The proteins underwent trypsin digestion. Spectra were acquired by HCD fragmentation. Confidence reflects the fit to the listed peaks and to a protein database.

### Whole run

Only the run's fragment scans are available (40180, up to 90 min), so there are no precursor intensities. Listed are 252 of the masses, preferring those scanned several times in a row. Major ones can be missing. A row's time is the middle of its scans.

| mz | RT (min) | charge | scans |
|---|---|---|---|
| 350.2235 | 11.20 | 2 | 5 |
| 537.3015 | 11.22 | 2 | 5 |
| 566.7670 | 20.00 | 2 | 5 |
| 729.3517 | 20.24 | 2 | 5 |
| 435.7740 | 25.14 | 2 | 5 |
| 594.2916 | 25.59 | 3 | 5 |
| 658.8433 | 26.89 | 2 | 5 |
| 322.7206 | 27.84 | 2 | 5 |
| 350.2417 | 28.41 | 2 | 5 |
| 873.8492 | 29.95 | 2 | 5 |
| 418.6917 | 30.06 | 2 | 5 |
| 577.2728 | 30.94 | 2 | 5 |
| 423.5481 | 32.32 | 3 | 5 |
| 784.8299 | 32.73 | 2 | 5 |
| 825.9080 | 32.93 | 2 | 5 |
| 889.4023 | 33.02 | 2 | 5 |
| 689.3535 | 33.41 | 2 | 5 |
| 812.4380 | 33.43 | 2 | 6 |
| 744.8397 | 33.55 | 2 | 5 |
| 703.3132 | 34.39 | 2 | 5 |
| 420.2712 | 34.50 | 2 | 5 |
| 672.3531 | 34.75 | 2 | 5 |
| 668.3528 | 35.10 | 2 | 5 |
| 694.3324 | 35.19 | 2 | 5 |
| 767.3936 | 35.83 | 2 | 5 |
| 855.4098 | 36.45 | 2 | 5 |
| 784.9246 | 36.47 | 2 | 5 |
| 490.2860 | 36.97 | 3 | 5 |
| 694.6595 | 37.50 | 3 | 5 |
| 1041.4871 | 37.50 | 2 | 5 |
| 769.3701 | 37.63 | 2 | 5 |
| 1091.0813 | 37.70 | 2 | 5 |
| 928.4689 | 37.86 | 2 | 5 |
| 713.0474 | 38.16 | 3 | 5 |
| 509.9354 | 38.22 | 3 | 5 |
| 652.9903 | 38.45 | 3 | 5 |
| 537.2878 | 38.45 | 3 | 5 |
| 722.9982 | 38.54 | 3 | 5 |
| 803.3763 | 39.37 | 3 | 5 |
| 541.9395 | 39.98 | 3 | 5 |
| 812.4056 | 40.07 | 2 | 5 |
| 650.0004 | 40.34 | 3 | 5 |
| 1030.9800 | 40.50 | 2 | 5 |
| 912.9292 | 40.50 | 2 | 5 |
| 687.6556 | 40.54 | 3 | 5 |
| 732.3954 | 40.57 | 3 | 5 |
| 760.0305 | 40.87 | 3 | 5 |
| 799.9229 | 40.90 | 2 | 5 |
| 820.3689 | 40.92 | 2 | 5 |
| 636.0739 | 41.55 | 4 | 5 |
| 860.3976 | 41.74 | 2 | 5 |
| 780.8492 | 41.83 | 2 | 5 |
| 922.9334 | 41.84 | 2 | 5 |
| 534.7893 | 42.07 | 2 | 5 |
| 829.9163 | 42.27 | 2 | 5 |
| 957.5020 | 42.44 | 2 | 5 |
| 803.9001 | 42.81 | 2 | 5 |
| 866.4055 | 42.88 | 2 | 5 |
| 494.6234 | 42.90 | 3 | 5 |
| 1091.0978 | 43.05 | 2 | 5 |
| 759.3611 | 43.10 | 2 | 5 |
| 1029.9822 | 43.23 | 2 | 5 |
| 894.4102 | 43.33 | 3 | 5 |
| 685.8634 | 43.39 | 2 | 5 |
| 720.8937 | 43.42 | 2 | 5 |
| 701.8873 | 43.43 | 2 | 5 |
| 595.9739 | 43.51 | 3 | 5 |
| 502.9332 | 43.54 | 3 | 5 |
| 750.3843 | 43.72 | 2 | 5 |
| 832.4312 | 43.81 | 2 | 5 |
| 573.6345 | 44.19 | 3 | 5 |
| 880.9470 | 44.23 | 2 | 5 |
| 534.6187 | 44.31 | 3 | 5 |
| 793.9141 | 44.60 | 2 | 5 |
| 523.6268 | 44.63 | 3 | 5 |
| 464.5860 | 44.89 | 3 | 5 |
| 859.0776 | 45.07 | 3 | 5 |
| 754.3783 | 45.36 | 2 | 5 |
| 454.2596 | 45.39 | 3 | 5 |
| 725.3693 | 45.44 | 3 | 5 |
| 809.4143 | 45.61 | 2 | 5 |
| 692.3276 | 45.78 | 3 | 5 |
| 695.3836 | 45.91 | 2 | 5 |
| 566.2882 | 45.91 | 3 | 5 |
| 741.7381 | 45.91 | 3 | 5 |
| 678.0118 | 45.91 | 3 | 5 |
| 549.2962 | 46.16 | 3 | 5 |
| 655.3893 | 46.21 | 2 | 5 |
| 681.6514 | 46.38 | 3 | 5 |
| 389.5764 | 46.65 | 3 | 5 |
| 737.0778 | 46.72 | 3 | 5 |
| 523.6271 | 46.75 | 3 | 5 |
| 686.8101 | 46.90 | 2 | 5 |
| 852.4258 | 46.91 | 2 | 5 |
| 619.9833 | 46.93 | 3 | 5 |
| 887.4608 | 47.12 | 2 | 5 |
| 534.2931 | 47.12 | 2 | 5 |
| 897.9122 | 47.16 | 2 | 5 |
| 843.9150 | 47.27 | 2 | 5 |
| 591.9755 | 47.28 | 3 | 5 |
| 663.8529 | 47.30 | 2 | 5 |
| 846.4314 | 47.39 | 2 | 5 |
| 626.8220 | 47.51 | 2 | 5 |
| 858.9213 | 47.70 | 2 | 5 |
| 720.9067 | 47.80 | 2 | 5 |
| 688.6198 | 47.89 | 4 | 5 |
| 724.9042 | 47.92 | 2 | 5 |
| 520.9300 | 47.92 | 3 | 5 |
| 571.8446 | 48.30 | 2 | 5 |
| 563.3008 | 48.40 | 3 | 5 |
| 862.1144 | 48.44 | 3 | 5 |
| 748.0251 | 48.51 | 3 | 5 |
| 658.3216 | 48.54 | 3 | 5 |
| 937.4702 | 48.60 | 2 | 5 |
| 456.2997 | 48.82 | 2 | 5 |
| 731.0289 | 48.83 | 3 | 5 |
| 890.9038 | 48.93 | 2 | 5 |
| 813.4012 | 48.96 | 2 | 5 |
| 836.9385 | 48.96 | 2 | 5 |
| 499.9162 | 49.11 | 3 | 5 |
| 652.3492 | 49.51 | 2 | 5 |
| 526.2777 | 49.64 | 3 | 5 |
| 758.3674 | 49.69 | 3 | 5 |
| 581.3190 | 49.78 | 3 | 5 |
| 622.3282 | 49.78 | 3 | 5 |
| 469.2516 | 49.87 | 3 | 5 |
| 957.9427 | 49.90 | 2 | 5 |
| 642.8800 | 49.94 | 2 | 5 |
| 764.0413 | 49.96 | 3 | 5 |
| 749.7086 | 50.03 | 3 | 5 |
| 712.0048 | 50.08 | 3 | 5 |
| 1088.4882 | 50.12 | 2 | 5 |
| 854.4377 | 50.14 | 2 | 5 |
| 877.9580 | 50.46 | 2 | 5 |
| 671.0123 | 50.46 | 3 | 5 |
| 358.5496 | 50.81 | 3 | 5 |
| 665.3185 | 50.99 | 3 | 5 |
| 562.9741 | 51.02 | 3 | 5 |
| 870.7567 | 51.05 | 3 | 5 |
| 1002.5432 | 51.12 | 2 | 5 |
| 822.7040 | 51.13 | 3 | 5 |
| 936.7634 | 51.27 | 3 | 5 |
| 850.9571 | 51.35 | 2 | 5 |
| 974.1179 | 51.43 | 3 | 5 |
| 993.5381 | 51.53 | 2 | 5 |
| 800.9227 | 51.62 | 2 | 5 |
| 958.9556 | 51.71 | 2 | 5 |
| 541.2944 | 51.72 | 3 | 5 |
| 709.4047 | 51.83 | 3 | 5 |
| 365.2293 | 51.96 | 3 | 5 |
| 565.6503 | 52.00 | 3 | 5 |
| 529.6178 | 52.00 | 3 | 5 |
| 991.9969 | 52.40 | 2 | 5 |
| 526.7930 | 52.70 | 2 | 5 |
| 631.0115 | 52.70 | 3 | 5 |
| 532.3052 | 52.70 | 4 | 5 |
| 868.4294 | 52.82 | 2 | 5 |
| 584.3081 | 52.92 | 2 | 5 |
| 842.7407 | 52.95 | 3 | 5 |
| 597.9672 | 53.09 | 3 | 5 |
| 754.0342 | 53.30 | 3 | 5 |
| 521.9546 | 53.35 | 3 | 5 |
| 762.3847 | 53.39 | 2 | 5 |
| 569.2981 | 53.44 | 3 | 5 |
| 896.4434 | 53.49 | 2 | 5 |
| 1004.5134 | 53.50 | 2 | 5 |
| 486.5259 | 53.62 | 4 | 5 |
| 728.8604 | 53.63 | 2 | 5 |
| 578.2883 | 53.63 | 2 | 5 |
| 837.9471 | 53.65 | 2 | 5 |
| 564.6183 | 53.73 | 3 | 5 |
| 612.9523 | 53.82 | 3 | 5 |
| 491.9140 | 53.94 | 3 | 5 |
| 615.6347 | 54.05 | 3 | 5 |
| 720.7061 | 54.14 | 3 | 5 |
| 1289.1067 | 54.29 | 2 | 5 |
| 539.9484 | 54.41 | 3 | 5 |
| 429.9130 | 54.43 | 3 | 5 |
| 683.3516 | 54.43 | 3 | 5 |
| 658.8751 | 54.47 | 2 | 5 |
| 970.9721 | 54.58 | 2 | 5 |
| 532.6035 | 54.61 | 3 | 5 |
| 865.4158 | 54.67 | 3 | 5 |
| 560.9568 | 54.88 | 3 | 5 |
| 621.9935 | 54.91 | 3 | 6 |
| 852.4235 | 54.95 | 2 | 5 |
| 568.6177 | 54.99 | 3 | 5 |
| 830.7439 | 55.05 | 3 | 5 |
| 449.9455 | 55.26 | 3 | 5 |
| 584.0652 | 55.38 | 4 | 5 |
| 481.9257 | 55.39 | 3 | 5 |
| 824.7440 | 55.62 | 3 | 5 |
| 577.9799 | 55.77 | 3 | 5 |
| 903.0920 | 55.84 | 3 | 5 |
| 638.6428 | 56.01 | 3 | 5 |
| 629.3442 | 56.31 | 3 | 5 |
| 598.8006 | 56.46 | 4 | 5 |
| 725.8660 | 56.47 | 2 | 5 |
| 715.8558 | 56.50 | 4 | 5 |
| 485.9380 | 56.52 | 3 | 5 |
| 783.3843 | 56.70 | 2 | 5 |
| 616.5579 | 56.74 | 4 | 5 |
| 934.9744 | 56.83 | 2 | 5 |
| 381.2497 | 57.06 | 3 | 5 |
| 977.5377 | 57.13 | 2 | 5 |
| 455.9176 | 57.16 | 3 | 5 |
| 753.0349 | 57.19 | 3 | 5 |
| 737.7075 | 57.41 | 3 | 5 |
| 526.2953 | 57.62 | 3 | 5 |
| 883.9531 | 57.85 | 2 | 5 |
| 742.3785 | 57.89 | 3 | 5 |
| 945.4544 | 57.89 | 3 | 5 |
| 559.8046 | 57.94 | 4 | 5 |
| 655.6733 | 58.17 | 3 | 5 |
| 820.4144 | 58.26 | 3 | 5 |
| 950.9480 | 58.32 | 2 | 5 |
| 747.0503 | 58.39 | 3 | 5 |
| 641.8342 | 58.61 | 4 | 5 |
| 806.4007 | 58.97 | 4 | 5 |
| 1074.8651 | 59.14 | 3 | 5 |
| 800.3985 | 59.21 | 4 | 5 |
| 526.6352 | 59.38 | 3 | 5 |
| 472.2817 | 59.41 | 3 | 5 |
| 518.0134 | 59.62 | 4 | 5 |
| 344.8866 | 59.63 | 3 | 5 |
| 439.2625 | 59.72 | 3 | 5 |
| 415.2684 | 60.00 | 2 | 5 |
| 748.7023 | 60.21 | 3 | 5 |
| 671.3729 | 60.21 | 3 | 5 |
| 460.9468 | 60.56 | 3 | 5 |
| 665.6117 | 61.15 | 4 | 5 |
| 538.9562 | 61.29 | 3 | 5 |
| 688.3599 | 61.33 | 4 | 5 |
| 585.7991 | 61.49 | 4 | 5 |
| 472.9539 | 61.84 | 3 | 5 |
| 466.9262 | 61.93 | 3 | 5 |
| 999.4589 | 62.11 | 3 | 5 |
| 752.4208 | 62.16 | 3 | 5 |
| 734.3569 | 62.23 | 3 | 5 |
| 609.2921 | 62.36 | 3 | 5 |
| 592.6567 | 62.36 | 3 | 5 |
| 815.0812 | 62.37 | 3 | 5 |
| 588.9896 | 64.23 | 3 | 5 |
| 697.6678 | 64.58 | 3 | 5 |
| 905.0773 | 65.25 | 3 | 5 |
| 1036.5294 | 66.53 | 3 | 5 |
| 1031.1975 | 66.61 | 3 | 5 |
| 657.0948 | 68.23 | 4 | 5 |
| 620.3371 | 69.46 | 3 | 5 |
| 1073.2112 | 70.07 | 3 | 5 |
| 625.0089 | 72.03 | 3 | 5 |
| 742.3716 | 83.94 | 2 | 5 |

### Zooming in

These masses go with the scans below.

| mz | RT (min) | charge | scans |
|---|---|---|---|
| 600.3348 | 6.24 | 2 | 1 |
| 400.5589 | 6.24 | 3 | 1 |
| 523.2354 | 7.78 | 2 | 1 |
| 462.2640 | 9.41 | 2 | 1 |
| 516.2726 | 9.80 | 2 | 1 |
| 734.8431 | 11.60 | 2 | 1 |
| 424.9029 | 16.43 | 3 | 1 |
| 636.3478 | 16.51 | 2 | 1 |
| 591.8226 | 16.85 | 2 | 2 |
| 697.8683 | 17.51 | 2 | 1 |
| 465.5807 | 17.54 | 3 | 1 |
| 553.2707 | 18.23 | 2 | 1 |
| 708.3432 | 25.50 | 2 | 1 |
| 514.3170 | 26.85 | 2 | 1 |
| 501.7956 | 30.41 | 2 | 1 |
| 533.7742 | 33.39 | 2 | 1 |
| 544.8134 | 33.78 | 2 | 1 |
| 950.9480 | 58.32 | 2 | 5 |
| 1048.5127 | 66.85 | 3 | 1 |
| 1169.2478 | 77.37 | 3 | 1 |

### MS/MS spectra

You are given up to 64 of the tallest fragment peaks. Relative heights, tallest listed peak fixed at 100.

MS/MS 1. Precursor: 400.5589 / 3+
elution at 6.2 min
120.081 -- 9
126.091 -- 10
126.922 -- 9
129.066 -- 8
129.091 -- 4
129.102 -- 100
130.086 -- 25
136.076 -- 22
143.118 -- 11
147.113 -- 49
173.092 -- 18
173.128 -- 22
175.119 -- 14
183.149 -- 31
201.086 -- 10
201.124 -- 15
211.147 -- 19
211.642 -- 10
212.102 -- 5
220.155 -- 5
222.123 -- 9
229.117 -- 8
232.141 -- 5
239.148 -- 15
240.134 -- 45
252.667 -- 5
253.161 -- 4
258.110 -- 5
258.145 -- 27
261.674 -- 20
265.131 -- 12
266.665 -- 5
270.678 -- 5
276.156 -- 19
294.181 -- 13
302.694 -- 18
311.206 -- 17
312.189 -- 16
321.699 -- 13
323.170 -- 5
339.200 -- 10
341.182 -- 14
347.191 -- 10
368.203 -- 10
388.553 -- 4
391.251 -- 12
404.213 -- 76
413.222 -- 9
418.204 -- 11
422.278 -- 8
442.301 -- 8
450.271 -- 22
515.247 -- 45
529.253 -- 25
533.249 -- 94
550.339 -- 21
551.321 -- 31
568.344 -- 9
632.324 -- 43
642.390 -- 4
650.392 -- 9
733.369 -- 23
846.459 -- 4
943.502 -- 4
Matched peaks:
y1	147.113
y2	276.156
y3	347.191
y4	404.213
y5	533.249
y6	632.324
y7	733.369
y8	846.459
y9	943.502
b5	568.344
y1-H2O	129.102
y1-NH3	130.086
y2-H2O	258.145
y5-H2O	515.247
b2-H2O	239.148
b2-NH3	240.134
b2-H2O 2+	120.081
b4-NH3	450.271
b5-H2O	550.339
b5-NH3	551.321
b6-NH3	650.392
int GA	129.066
int AE-CO	173.092
int TV-CO	173.128
int AE	201.086
int TV	201.124
int VE	229.117
int EGA	258.110
int PIT-H2O	294.181
int PIT	312.189
Rank 1: QKPITVEGAEK (confidence 99%)

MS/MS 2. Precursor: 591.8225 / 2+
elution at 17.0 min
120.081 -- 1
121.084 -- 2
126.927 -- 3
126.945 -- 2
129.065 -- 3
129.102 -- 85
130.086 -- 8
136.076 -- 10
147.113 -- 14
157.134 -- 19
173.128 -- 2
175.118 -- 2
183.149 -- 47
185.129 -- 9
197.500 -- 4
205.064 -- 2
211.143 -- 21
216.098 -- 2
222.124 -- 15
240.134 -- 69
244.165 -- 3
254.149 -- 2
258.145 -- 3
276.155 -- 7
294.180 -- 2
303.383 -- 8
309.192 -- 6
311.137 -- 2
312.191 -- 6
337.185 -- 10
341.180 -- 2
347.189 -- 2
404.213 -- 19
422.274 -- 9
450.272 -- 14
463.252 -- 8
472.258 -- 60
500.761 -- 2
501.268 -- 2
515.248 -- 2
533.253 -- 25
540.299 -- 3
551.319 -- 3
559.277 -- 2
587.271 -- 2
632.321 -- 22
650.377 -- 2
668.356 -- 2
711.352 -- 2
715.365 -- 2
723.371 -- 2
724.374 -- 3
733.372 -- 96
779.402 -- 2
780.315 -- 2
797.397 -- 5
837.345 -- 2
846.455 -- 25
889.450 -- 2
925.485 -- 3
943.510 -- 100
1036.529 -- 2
Against scan 1, this peptide measures about 17.02 Da lighter. The peaks in common include scan 1's y2, y3, y4, y5, y6, y7, y8 and y9. Moved by the same mass: scan 1's b5 to 551.319.
Matched peaks:
y1	147.113
y2	276.155
y3	347.189
y4	404.213
y5	533.253
y6	632.321
y7	733.372
y8	846.455
y9	943.510
y9 2+	472.258
b2	240.134
b3	337.185
b4	450.272
b5	551.319
b10	1036.529
y1-H2O	129.102
y1-NH3	130.086
y2-H2O	258.145
y5-H2O	515.248
y7-H2O	715.365
y9-H2O 2+	463.252
b2-H2O	222.124
a3	309.192
a4	422.274
int GA	129.065
int PI-CO	183.149
int PI	211.143
int PIT-H2O	294.180
int PIT	312.191
int PITVE	540.299
Rank 1: [Gln->pyro-Glu]-QKPITVEGAEK (confidence 99%)

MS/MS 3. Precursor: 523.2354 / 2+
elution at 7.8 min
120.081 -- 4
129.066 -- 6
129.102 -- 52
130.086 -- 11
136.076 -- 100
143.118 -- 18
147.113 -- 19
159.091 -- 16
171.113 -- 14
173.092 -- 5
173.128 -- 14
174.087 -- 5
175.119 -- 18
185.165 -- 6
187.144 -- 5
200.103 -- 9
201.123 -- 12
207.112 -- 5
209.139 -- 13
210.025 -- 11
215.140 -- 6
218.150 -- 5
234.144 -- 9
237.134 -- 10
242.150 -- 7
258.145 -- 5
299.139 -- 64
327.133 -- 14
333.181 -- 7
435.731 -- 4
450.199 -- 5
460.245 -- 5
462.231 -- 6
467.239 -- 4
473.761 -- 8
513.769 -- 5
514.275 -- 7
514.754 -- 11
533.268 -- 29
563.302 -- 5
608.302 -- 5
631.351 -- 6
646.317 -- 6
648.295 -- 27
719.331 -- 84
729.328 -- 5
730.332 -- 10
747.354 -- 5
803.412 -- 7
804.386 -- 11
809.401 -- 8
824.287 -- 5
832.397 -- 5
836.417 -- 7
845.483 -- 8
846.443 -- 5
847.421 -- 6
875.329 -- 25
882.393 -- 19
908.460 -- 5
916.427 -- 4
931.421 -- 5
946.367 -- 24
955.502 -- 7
Matched peaks:
y1	175.119
y4	462.231
y5	533.268
y6	648.295
y7	719.331
y8	882.393
b2	327.133
a2	299.139
imm(Y)	136.076
Rank 1: YYADAEASR (confidence 99%)

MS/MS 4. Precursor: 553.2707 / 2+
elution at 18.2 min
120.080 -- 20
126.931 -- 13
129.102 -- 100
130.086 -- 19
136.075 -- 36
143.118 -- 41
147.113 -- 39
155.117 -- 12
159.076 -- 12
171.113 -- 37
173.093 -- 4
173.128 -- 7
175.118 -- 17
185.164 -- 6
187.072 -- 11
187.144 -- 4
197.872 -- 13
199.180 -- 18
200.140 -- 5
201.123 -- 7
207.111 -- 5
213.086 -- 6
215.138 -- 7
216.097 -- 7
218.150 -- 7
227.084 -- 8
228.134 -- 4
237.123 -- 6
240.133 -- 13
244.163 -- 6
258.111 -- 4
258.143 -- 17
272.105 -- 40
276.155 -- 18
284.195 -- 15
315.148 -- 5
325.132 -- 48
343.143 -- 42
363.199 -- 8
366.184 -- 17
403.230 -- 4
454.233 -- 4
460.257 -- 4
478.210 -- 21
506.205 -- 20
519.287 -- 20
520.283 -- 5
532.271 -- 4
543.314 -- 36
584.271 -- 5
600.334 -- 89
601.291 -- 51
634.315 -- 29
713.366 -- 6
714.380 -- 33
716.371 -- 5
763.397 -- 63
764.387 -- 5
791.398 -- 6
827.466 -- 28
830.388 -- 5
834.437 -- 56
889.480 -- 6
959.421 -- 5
Matched peaks:
y1	147.113
y2	276.155
y5	543.314
y6	600.334
y7	763.397
y8	834.437
b2	272.105
b3	343.143
b4	506.205
b8	830.388
b9	959.421
y1-H2O	129.102
y1-NH3	130.086
y2-H2O	258.143
b3-H2O	325.132
a3	315.148
a4	478.210
int GL-CO	143.118
int GL	171.113
int KA	200.140
imm(Y)	136.075
Rank 1: C[Pyro-carbamidomethyl]KAYGPGLEK (confidence 75%)

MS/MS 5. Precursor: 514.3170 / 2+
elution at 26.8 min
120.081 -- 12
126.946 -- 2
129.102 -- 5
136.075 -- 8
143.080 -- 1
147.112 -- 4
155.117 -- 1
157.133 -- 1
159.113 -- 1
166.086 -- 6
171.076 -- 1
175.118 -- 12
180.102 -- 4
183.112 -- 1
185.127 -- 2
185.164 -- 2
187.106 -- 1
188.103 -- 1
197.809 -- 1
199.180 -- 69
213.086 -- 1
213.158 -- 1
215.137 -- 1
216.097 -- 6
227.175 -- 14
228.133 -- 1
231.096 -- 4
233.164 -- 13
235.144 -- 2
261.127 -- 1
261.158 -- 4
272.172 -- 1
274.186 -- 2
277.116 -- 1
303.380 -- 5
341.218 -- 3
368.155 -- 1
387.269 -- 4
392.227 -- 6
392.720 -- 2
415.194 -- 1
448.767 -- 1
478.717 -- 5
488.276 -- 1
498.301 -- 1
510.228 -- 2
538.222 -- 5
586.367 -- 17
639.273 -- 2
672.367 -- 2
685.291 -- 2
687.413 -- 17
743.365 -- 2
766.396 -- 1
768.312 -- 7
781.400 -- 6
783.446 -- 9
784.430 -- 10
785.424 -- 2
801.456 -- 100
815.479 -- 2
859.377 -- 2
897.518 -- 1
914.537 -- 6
Matched peaks:
y1	175.118
y2	274.186
y3	387.269
y5	586.367
y6	687.413
y7	801.456
y8	914.537
b2	227.175
b3	341.218
y4-NH3	498.301
y7-H2O	783.446
y7-NH3	784.430
y7-H2O 2+	392.227
y7-NH3 2+	392.720
y8-NH3	897.518
y8-H2O 2+	448.767
a2	199.180
int IV-CO	185.164
int NT-CO	188.103
int IV	213.158
int NT	216.097
int IN	228.133
int NTAQ	415.194
Rank 1: LINTAQIVR (confidence 98%)

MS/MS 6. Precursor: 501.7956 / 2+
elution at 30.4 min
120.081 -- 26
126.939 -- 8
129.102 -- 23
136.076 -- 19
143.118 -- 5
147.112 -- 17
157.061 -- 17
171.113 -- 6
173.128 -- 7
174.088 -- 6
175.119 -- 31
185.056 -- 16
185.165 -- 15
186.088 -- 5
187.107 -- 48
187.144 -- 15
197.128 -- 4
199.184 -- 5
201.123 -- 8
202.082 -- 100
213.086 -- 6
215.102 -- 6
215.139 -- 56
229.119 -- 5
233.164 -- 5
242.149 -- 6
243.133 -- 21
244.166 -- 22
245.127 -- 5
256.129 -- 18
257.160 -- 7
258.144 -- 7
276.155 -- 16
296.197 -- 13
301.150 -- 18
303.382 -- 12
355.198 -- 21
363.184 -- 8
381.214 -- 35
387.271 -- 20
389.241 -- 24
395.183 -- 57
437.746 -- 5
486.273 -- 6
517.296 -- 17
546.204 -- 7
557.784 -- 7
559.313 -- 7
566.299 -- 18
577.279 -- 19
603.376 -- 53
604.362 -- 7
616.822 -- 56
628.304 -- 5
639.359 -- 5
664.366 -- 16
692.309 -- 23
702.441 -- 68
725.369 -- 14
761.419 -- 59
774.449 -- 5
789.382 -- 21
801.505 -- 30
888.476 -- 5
Matched peaks:
y1	147.112
y2	276.155
y3	389.241
y5	603.376
y6	702.441
y7	801.505
b2	202.082
b3	301.150
y1-H2O	129.102
y2-H2O	258.144
b2-NH3	185.056
a2	174.088
Rank 1: SNVVTILEK (confidence 99%)

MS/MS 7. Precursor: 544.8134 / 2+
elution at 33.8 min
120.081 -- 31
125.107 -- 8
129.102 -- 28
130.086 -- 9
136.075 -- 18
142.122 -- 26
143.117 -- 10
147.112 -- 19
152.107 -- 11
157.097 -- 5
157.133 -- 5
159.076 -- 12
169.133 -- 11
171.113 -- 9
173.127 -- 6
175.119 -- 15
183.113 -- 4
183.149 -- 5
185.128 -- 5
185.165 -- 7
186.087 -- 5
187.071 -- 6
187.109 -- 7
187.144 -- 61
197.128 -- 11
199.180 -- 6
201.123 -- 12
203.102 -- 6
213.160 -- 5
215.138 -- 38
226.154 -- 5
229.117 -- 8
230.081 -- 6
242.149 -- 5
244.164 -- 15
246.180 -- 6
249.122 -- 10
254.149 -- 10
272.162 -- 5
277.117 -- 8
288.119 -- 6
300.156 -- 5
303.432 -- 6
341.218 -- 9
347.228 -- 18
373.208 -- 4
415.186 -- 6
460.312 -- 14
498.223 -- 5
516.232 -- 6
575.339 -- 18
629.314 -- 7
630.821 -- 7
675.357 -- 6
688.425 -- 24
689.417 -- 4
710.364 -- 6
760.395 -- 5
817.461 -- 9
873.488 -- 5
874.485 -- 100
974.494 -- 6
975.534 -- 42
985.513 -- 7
Matched peaks:
y1	147.112
y2	246.180
y3	347.228
y4	460.312
y5	575.339
y6	688.425
y7	817.461
y8	874.485
y9	975.534
b2	215.138
b3	272.162
b6	629.314
y1-H2O	129.102
y1-NH3	130.086
b2-H2O	197.128
b3-H2O	254.149
a2	187.144
a3	244.164
int TG	159.076
int TV-CO	173.127
int TV-H2O	183.113
int GE	187.071
int TV	201.123
int ID	229.117
int TGE	288.119
int GEI	300.156
Rank 1: LTGEIDITVK (confidence 99%)

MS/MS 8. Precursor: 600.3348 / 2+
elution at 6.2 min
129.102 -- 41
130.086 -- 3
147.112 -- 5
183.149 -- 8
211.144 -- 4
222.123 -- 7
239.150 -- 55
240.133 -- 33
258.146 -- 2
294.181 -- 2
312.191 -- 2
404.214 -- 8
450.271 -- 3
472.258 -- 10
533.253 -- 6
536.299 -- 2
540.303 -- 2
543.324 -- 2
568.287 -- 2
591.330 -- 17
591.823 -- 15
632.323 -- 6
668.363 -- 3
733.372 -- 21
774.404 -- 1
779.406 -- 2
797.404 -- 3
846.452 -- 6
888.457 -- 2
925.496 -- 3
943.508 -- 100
The same neutral mass as scan 1, in a different charge state and at about the same time. Recurring here: scan 1's y1, y4, y5, y6, y7, y8 and y9.
Matched peaks:
y1	147.112
y4	404.214
y5	533.253
y6	632.323
y7	733.372
y8	846.452
y9	943.508
y9 2+	472.258
y10 2+	536.299
y1-H2O	129.102
y1-NH3	130.086
y2-H2O	258.146
y9-H2O	925.496
b2-H2O	239.150
b2-NH3	240.133
b4-NH3	450.271
prec-H2O 2+	591.330
prec-NH3 2+	591.823
int PI-CO	183.149
int PI	211.144
int PIT-H2O	294.181
int PIT	312.191
int PITVE	540.303
Rank 1: QKPITVEGAEK (confidence 99%)

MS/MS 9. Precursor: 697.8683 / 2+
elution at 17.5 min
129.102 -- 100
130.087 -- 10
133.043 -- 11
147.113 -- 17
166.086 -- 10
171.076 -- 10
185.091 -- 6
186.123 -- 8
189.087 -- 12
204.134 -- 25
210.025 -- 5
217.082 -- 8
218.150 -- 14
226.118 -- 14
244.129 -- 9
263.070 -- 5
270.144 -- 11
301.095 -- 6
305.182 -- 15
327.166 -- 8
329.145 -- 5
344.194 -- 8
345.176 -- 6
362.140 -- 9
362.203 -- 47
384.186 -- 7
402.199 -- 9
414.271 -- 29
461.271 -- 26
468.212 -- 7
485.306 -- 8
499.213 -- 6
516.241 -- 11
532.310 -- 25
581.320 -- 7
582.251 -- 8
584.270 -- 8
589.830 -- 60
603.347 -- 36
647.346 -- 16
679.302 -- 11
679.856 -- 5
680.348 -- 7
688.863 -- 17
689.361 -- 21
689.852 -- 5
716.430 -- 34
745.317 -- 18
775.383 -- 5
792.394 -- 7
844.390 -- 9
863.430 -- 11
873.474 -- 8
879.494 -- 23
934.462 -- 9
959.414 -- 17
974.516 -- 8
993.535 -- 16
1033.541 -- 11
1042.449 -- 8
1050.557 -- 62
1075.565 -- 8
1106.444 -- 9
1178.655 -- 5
Matched peaks:
y1	147.113
y2	204.134
y3	305.182
y4	362.203
y5	461.271
y6	532.310
y7	603.347
y8	716.430
y9	879.494
y10	993.535
y11	1050.557
y12	1178.655
y12 2+	589.830
y13 2+	647.346
b2	217.082
b3	345.176
b4	402.199
b5	516.241
b6	679.302
b7	792.394
b8	863.430
b9	934.462
b10	1033.541
y1-H2O	129.102
y1-NH3	130.087
y2-H2O	186.123
y4-H2O	344.194
y12-NH3 2+	581.320
b3-H2O	327.166
b4-H2O	384.186
b5-NH3	499.213
a2	189.087
prec-H2O 2+	688.863
prec-NH3 2+	689.361
int DK	244.129
Rank 1: TDKGNYLAAVGTGK (confidence 99%)

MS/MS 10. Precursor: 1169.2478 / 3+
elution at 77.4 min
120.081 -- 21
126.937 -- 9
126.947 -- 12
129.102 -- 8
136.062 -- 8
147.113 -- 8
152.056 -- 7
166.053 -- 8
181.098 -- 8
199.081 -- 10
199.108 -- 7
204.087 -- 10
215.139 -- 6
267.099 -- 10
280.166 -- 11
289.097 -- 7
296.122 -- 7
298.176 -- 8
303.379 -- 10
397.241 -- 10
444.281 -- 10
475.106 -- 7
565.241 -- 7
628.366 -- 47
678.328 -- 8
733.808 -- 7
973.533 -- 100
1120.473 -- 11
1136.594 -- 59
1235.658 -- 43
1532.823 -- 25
Matched peaks: none
Rank 1: not identified

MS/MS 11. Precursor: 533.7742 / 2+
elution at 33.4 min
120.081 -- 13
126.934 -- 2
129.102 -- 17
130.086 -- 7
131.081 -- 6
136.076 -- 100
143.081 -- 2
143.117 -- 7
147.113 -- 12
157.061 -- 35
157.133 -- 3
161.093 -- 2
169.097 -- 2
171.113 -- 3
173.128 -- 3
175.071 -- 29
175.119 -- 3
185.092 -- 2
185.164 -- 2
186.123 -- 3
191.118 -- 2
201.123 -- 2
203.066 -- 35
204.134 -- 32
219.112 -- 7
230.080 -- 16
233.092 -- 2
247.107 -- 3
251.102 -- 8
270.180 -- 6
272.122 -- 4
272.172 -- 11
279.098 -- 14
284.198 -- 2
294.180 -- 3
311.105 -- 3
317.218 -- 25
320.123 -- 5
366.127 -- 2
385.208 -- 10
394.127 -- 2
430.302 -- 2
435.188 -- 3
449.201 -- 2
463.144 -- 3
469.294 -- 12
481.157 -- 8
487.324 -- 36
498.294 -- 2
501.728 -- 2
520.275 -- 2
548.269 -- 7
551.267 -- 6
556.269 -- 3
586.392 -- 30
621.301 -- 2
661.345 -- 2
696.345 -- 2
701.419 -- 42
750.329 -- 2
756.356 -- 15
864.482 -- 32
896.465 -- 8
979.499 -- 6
Matched peaks:
y1	147.113
y2	204.134
y3	317.218
y4	430.302
y5	487.324
y6	586.392
y7	701.419
y8	864.482
y9	979.499
b2	203.066
b3	366.127
b4	481.157
b7	750.329
y1-H2O	129.102
y1-NH3	130.086
y2-H2O	186.123
b4-H2O	463.144
a2	175.071
int GL-CO	143.117
int GL	171.113
int DY-CO	251.102
int VGL	270.180
int DVG	272.122
int DY	279.098
int GLI	284.198
int DVGL	385.208
int DYD	394.127
int YDVG	435.188
imm(Y)	136.076
Rank 1: SDYDVGLIGK (confidence 99%)

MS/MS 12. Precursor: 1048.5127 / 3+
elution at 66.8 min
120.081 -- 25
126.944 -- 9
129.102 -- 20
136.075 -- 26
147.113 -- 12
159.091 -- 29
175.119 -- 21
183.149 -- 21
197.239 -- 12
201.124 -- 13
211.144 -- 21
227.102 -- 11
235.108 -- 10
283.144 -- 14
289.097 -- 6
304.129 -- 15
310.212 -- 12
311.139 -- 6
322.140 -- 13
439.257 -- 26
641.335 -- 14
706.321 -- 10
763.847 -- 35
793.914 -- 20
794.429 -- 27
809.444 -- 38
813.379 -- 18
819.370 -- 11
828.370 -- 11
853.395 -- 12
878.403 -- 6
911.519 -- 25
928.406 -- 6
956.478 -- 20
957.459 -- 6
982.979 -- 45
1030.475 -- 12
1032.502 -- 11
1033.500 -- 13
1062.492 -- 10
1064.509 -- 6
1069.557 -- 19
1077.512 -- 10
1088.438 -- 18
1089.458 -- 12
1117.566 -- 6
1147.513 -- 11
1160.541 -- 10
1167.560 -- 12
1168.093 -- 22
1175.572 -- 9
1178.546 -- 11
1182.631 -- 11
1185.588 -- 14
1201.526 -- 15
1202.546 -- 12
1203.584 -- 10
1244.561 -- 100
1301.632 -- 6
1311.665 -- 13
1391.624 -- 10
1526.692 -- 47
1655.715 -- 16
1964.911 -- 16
Matched peaks:
y1	175.119
y5	641.335
y7	813.379
y8	928.406
y9	1088.438
y10	1201.526
y13	1526.692
y13 2+	763.847
y14	1655.715
y14 2+	828.370
y17	1964.911
y17 2+	982.979
y18 2+	1032.502
y20 2+	1117.566
b2	235.108
b3	322.140
b11	1178.546
y12-H2O 2+	706.321
y14-H2O 2+	819.370
b3-H2O	304.129
b11-H2O	1160.541
int LVP	310.212
int PIVE	439.257
imm(Y)	136.075
Rank 1: YASIC[Carbamidomethyl]QAN[Deamidated]GLVPIVEPEVLC[Carbamidomethyl]DGDHSLER at M+1 (confidence 65%); alternatively YASIC[Carbamidomethyl]QANGLVPIVEPEVLC[Carbamidomethyl]DGDHSLER at M+2 (confidence 25%)

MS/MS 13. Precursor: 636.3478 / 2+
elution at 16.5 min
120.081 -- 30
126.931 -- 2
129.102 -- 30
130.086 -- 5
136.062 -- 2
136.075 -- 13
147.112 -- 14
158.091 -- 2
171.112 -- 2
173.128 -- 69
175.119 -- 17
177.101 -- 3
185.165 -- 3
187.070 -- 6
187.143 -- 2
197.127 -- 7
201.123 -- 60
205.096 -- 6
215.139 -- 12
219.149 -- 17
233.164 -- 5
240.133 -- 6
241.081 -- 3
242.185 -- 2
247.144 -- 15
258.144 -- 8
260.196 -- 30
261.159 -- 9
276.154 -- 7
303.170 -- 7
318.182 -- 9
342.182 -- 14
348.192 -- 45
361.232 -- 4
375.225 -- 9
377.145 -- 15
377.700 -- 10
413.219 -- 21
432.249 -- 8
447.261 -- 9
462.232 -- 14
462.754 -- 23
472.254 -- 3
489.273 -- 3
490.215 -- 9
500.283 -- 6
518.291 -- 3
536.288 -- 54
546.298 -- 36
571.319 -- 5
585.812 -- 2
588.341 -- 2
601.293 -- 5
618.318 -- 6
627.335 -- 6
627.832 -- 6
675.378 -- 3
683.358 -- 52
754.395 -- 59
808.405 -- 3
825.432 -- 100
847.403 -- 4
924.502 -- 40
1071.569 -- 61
Matched peaks:
y1	175.119
y4	489.273
y5	546.298
y6	683.358
y6 2+	342.182
y7	754.395
y7 2+	377.700
y8	825.432
y8 2+	413.219
y9	924.502
y9 2+	462.754
y10	1071.569
y10 2+	536.288
b2	201.123
b3	348.192
b4	447.261
b5	518.291
y1-NH3	158.091
y4-NH3	472.254
y8-NH3	808.405
b5-H2O	500.283
b6-H2O	571.319
a2	173.128
prec-H2O 2+	627.335
prec-NH3 2+	627.832
int VA	171.112
int VF-CO	219.149
int VF	247.144
int FVA	318.182
imm(F)	120.081
Rank 1: TVFVAAHGNSIR (confidence 99%)

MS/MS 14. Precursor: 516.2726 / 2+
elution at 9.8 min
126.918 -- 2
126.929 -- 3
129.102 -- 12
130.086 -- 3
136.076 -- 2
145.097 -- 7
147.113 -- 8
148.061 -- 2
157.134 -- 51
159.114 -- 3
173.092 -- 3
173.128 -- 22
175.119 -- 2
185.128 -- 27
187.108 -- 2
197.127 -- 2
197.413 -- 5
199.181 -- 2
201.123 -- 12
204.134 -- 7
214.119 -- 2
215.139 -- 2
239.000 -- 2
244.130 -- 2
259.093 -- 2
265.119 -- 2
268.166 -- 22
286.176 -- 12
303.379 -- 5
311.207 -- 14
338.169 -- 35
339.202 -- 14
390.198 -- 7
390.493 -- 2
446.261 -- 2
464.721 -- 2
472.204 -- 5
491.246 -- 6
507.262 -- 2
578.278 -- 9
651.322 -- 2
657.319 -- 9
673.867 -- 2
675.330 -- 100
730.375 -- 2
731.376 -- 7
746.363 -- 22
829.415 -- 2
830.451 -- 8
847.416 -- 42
Matched peaks:
y1	147.113
y2	204.134
y4	390.198
y5	491.246
y6	578.278
y7	675.330
y7 2+	338.169
y8	746.363
y9	847.416
b2	185.128
b3	286.176
y1-H2O	129.102
y1-NH3	130.086
y2-NH3	187.108
y7-H2O	657.319
b3-H2O	268.166
b4-H2O	339.202
a2	157.134
prec-H2O 2+	507.262
int TA-CO	145.097
int TA	173.092
int LT-H2O	197.127
int LT	215.139
int PSTGE	472.204
Rank 1: ALTAPSTGEGK (confidence 99%)

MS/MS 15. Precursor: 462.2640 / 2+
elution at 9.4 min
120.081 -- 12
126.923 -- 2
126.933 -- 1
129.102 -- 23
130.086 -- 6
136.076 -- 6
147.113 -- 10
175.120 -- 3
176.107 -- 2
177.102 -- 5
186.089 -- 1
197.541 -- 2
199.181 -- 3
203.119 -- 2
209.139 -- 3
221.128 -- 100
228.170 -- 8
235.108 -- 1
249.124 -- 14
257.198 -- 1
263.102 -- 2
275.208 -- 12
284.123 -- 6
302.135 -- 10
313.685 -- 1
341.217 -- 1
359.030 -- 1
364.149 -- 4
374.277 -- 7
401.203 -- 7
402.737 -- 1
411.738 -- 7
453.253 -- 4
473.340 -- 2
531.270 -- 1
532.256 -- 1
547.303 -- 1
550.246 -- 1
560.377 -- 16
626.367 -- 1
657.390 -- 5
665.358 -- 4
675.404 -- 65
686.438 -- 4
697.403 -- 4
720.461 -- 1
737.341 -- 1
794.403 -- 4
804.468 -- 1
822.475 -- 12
Matched peaks:
y1	147.113
y2	275.208
y3	374.277
y4	473.340
y5	560.377
y6	675.404
y7	822.475
y7 2+	411.738
b2	249.124
b3	364.149
b5	550.246
y1-H2O	129.102
y1-NH3	130.086
y2-H2O	257.198
y6-H2O	657.390
y7-H2O	804.468
y7-H2O 2+	402.737
a2	221.128
int VK	228.170
int FD-CO	235.108
int FD	263.102
int DSV-H2O	284.123
int DSV	302.135
int DSVV	401.203
imm(F)	120.081
Rank 1: TFDSVVKK (confidence 99%)

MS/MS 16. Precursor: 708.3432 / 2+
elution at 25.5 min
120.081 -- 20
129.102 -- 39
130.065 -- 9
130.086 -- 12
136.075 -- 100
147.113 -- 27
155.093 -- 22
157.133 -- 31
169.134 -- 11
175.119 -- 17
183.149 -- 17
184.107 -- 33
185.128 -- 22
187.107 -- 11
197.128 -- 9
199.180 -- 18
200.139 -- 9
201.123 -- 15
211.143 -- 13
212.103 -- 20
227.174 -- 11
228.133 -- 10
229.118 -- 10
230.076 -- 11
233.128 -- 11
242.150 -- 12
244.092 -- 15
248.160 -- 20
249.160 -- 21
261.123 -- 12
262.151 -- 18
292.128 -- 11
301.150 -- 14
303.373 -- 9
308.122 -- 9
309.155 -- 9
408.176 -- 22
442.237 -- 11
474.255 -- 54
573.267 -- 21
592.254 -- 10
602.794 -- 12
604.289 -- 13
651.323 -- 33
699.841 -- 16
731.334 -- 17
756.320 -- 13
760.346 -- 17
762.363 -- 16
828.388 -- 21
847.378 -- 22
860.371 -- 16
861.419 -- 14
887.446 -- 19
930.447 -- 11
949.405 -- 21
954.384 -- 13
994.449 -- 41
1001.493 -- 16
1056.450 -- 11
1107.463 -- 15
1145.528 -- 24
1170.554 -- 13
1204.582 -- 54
Matched peaks:
y1	147.113
y2	248.160
y4	474.255
y7	760.346
y8	847.378
y9	994.449
y11	1204.582
y11 2+	602.794
y12 2+	651.323
b2	212.103
b3	309.155
y1-H2O	129.102
y1-NH3	130.086
b3-NH3	292.128
a2	184.107
imm(F)	120.081
Rank 1: NPPIFSGNDPETK (confidence 99%)

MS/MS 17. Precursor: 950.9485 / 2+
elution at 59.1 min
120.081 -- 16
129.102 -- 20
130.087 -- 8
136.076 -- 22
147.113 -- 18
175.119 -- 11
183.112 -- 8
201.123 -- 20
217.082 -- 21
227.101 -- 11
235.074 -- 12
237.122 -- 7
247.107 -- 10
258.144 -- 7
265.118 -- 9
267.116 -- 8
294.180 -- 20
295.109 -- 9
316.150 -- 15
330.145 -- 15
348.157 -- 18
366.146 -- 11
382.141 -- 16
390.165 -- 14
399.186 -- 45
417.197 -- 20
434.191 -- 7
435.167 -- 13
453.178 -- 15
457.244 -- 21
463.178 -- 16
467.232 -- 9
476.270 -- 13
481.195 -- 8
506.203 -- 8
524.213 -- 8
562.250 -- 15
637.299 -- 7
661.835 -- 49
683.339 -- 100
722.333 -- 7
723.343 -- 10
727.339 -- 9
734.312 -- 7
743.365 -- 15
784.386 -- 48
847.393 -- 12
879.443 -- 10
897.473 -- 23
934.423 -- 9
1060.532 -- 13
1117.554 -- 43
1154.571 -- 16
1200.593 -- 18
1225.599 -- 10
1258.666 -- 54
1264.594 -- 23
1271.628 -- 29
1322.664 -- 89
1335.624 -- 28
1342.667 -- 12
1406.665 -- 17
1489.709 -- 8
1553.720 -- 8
Matched peaks:
y1	147.113
y2	294.180
y3	457.244
y5	683.339
y6	784.386
y7	897.473
y8	1060.532
y9	1117.554
y10	1264.594
y11	1335.624
y12	1406.665
y13	1553.720
b2	201.123
b3	348.157
b6	637.299
y1-H2O	129.102
y1-NH3	130.087
y10-CH4SO	1200.593
y11-CH4SO	1271.628
y12-CH4SO	1342.667
b2-H2O	183.112
b3-H2O	330.145
int M[Oxidation]FA	366.146
int SM[Oxidation]F	382.141
int PEY	390.165
int SM[Oxidation]FA	453.178
imm(F)	120.081
imm(Y)	136.076
Rank 1: ISM[Oxidation]FAAM[Oxidation]GYITPEYFK (confidence 99%)

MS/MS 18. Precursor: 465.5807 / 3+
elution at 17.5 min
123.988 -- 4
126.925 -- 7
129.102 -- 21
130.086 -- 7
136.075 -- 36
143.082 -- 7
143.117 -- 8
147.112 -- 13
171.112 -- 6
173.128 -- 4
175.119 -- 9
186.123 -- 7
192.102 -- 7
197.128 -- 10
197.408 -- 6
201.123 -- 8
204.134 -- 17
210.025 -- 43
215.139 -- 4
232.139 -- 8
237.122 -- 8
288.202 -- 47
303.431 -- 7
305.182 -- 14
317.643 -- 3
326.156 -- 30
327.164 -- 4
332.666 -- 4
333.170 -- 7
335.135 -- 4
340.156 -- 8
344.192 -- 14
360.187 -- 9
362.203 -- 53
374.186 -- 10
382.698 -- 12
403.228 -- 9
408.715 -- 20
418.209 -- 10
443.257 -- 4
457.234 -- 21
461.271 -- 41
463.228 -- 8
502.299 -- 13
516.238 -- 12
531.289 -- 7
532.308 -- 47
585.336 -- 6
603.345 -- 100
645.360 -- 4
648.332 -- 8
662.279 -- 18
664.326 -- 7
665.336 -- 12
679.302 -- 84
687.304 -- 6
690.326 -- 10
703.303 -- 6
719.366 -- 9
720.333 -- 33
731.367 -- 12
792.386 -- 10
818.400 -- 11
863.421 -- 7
The same neutral mass as scan 9, in a different charge state and at about the same time. Shared peaks include scan 9's b8, y1, y2, y3, y4, y5, y6 and y7.
Matched peaks:
y1	147.112
y2	204.134
y3	305.182
y4	362.203
y5	461.271
y6	532.308
y7	603.345
b5	516.238
b6	679.302
b6 2+	340.156
b7	792.386
b8	863.421
y1-H2O	129.102
y1-NH3	130.086
y2-H2O	186.123
y4-H2O	344.192
y5-H2O	443.257
y7-H2O	585.336
b3-H2O	327.164
b6-NH3	662.279
int AA	143.082
int AV-CO	143.117
int AV	171.112
int GNY	335.135
int KGNY	463.228
imm(Y)	136.075
Rank 1: TDKGNYLAAVGTGK (confidence 99%)

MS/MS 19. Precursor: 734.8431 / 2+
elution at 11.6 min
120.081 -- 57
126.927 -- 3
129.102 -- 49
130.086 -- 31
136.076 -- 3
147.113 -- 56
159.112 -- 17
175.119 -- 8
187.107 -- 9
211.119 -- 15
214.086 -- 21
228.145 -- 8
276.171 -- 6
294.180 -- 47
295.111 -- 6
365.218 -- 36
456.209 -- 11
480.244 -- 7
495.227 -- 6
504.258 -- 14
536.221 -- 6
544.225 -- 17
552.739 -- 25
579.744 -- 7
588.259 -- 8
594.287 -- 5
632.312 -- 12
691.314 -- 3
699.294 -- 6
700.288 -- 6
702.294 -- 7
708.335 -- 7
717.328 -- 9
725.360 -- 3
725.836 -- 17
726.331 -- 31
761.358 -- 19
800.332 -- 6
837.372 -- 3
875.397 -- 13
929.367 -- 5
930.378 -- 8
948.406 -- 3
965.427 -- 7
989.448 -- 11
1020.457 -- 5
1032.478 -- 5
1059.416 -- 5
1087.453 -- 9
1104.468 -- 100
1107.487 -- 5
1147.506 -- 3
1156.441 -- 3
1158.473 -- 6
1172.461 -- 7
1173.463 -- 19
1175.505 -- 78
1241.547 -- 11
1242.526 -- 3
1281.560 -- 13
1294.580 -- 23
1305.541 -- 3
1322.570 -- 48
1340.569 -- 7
Matched peaks:
y1	147.113
y2	294.180
y3	365.218
y4	480.244
y5	594.287
y6	708.335
y7	837.372
y8	965.427
y10	1241.547
b2	228.145
b4	504.258
b5	632.312
b6	761.358
b7	875.397
b8	989.448
b8 2+	495.227
b9	1104.468
b9 2+	552.739
b10	1175.505
b10 2+	588.259
b11	1322.570
y1-H2O	129.102
y1-NH3	130.086
y2-H2O	276.171
y8-NH3	948.406
b2-NH3	211.119
b9-NH3	1087.453
b9-NH3 2+	544.225
b10-NH3	1158.473
b10-NH3 2+	579.744
b11-NH3	1305.541
a10	1147.506
a11	1294.580
prec-H2O 2+	725.836
prec-NH3 2+	726.331
imm(F)	120.081
Rank 1: ARFEQENNDAFK (confidence 99%)

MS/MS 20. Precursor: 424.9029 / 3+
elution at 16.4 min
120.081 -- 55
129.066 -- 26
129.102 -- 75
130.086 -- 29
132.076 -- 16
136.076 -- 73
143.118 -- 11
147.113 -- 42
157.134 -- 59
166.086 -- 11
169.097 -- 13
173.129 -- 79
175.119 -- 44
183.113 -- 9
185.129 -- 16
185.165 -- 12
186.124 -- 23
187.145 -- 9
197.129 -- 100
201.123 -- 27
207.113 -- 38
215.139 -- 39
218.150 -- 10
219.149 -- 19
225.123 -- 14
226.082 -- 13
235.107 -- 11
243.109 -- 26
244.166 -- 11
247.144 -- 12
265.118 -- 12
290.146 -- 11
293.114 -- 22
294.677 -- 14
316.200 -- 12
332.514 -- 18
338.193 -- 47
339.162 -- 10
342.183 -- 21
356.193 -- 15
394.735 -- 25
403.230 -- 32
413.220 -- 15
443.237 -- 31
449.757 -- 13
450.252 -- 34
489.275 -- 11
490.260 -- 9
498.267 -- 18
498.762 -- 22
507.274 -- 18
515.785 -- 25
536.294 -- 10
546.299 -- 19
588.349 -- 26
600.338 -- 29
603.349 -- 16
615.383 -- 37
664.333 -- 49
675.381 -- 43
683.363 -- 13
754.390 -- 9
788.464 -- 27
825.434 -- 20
Matched peaks:
y1	175.119
y4	489.275
y5	546.299
y6	683.363
y6 2+	342.183
y7	754.390
y8	825.434
y8 2+	413.220
y10 2+	536.294
b2	201.123
b2-H2O	183.113
a2	173.129
imm(F)	120.081
Rank 1: TVFVAAHGNSIR at M+1 (confidence 95%)

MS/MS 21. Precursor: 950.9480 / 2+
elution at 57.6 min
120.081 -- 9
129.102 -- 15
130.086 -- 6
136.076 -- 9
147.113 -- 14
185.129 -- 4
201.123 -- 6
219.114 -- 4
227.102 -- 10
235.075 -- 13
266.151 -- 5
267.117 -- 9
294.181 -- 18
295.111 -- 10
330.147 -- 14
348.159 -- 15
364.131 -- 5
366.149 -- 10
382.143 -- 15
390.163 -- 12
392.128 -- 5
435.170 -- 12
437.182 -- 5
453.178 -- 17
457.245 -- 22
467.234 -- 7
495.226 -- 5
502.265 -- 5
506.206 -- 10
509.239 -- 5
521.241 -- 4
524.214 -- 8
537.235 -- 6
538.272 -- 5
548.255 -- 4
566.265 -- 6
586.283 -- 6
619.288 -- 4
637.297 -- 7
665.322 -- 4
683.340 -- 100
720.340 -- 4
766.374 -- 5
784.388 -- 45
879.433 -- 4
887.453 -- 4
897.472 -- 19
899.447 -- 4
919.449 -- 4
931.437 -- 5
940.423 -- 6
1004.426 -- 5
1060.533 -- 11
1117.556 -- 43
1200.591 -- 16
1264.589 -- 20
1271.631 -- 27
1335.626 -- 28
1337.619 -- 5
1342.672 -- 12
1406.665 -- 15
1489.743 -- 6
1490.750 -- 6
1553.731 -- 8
The same precursor as scan 17. The peaks in common include that scan's y6, y7, y8, y9, y10, y11, y12 and y13.
Matched peaks:
y1	147.113
y2	294.181
y3	457.245
y4	586.283
y5	683.340
y6	784.388
y7	897.472
y8	1060.533
y9	1117.556
y10	1264.589
y11	1335.626
y12	1406.665
y13	1553.731
b2	201.123
b3	348.159
b4	495.226
b5	566.265
b6	637.297
b9	1004.426
y1-H2O	129.102
y1-NH3	130.086
y5-H2O	665.322
y6-H2O	766.374
y10-CH4SO	1200.591
y11-CH4SO	1271.631
y12-CH4SO	1342.672
y13-CH4SO	1489.743
b3-H2O	330.147
b5-CH4SO	502.265
b5-H2O	548.255
b6-H2O	619.288
b7-CH4SO	720.340
b9-CH4SO	940.423
a4	467.234
a5	538.272
int FA	219.114
int PE	227.102
int SM[Oxidation]	235.075
int M[Oxidation]F-CO	267.117
int M[Oxidation]F	295.111
int SM[Oxidation]F-H2O	364.131
int M[Oxidation]FA	366.149
int SM[Oxidation]F	382.143
int PEY	390.163
int M[Oxidation]FAA	437.182
int SM[Oxidation]FA	453.178
int PEYF	537.235
imm(F)	120.081
imm(Y)	136.076
y13-CH4SO isotope	1490.750
Rank 1: ISM[Oxidation]FAAM[Oxidation]GYITPEYFK (confidence 99%)

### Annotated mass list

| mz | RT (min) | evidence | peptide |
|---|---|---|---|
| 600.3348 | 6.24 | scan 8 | QKPITVEGAEK |
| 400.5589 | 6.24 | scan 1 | QKPITVEGAEK |
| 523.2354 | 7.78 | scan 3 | YYADAEASR |
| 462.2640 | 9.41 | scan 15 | TFDSVVKK |
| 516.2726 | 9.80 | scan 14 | ALTAPSTGEGK |
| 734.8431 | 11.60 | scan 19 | ARFEQENNDAFK |
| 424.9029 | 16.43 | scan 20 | TVFVAAHGNSIR at M+1 |
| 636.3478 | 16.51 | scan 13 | TVFVAAHGNSIR |
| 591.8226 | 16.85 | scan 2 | [Gln->pyro-Glu]-QKPITVEGAEK |
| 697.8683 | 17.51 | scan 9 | TDKGNYLAAVGTGK |
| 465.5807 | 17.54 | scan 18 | TDKGNYLAAVGTGK |
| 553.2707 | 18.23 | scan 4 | C[Pyro-carbamidomethyl]KAYGPGLEK (uncertain) |
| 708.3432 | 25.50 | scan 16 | NPPIFSGNDPETK |
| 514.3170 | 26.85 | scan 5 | LINTAQIVR |
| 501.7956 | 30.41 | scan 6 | SNVVTILEK |
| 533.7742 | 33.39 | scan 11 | SDYDVGLIGK |
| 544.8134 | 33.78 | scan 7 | LTGEIDITVK |
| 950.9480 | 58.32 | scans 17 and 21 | ISM[Oxidation]FAAM[Oxidation]GYITPEYFK |
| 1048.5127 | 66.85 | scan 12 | YASIC[Carbamidomethyl]QAN[Deamidated]GLVPIVEPEVLC[Carbamidomethyl]DGDHSLER at M+1 (uncertain) |
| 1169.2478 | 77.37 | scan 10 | not assigned |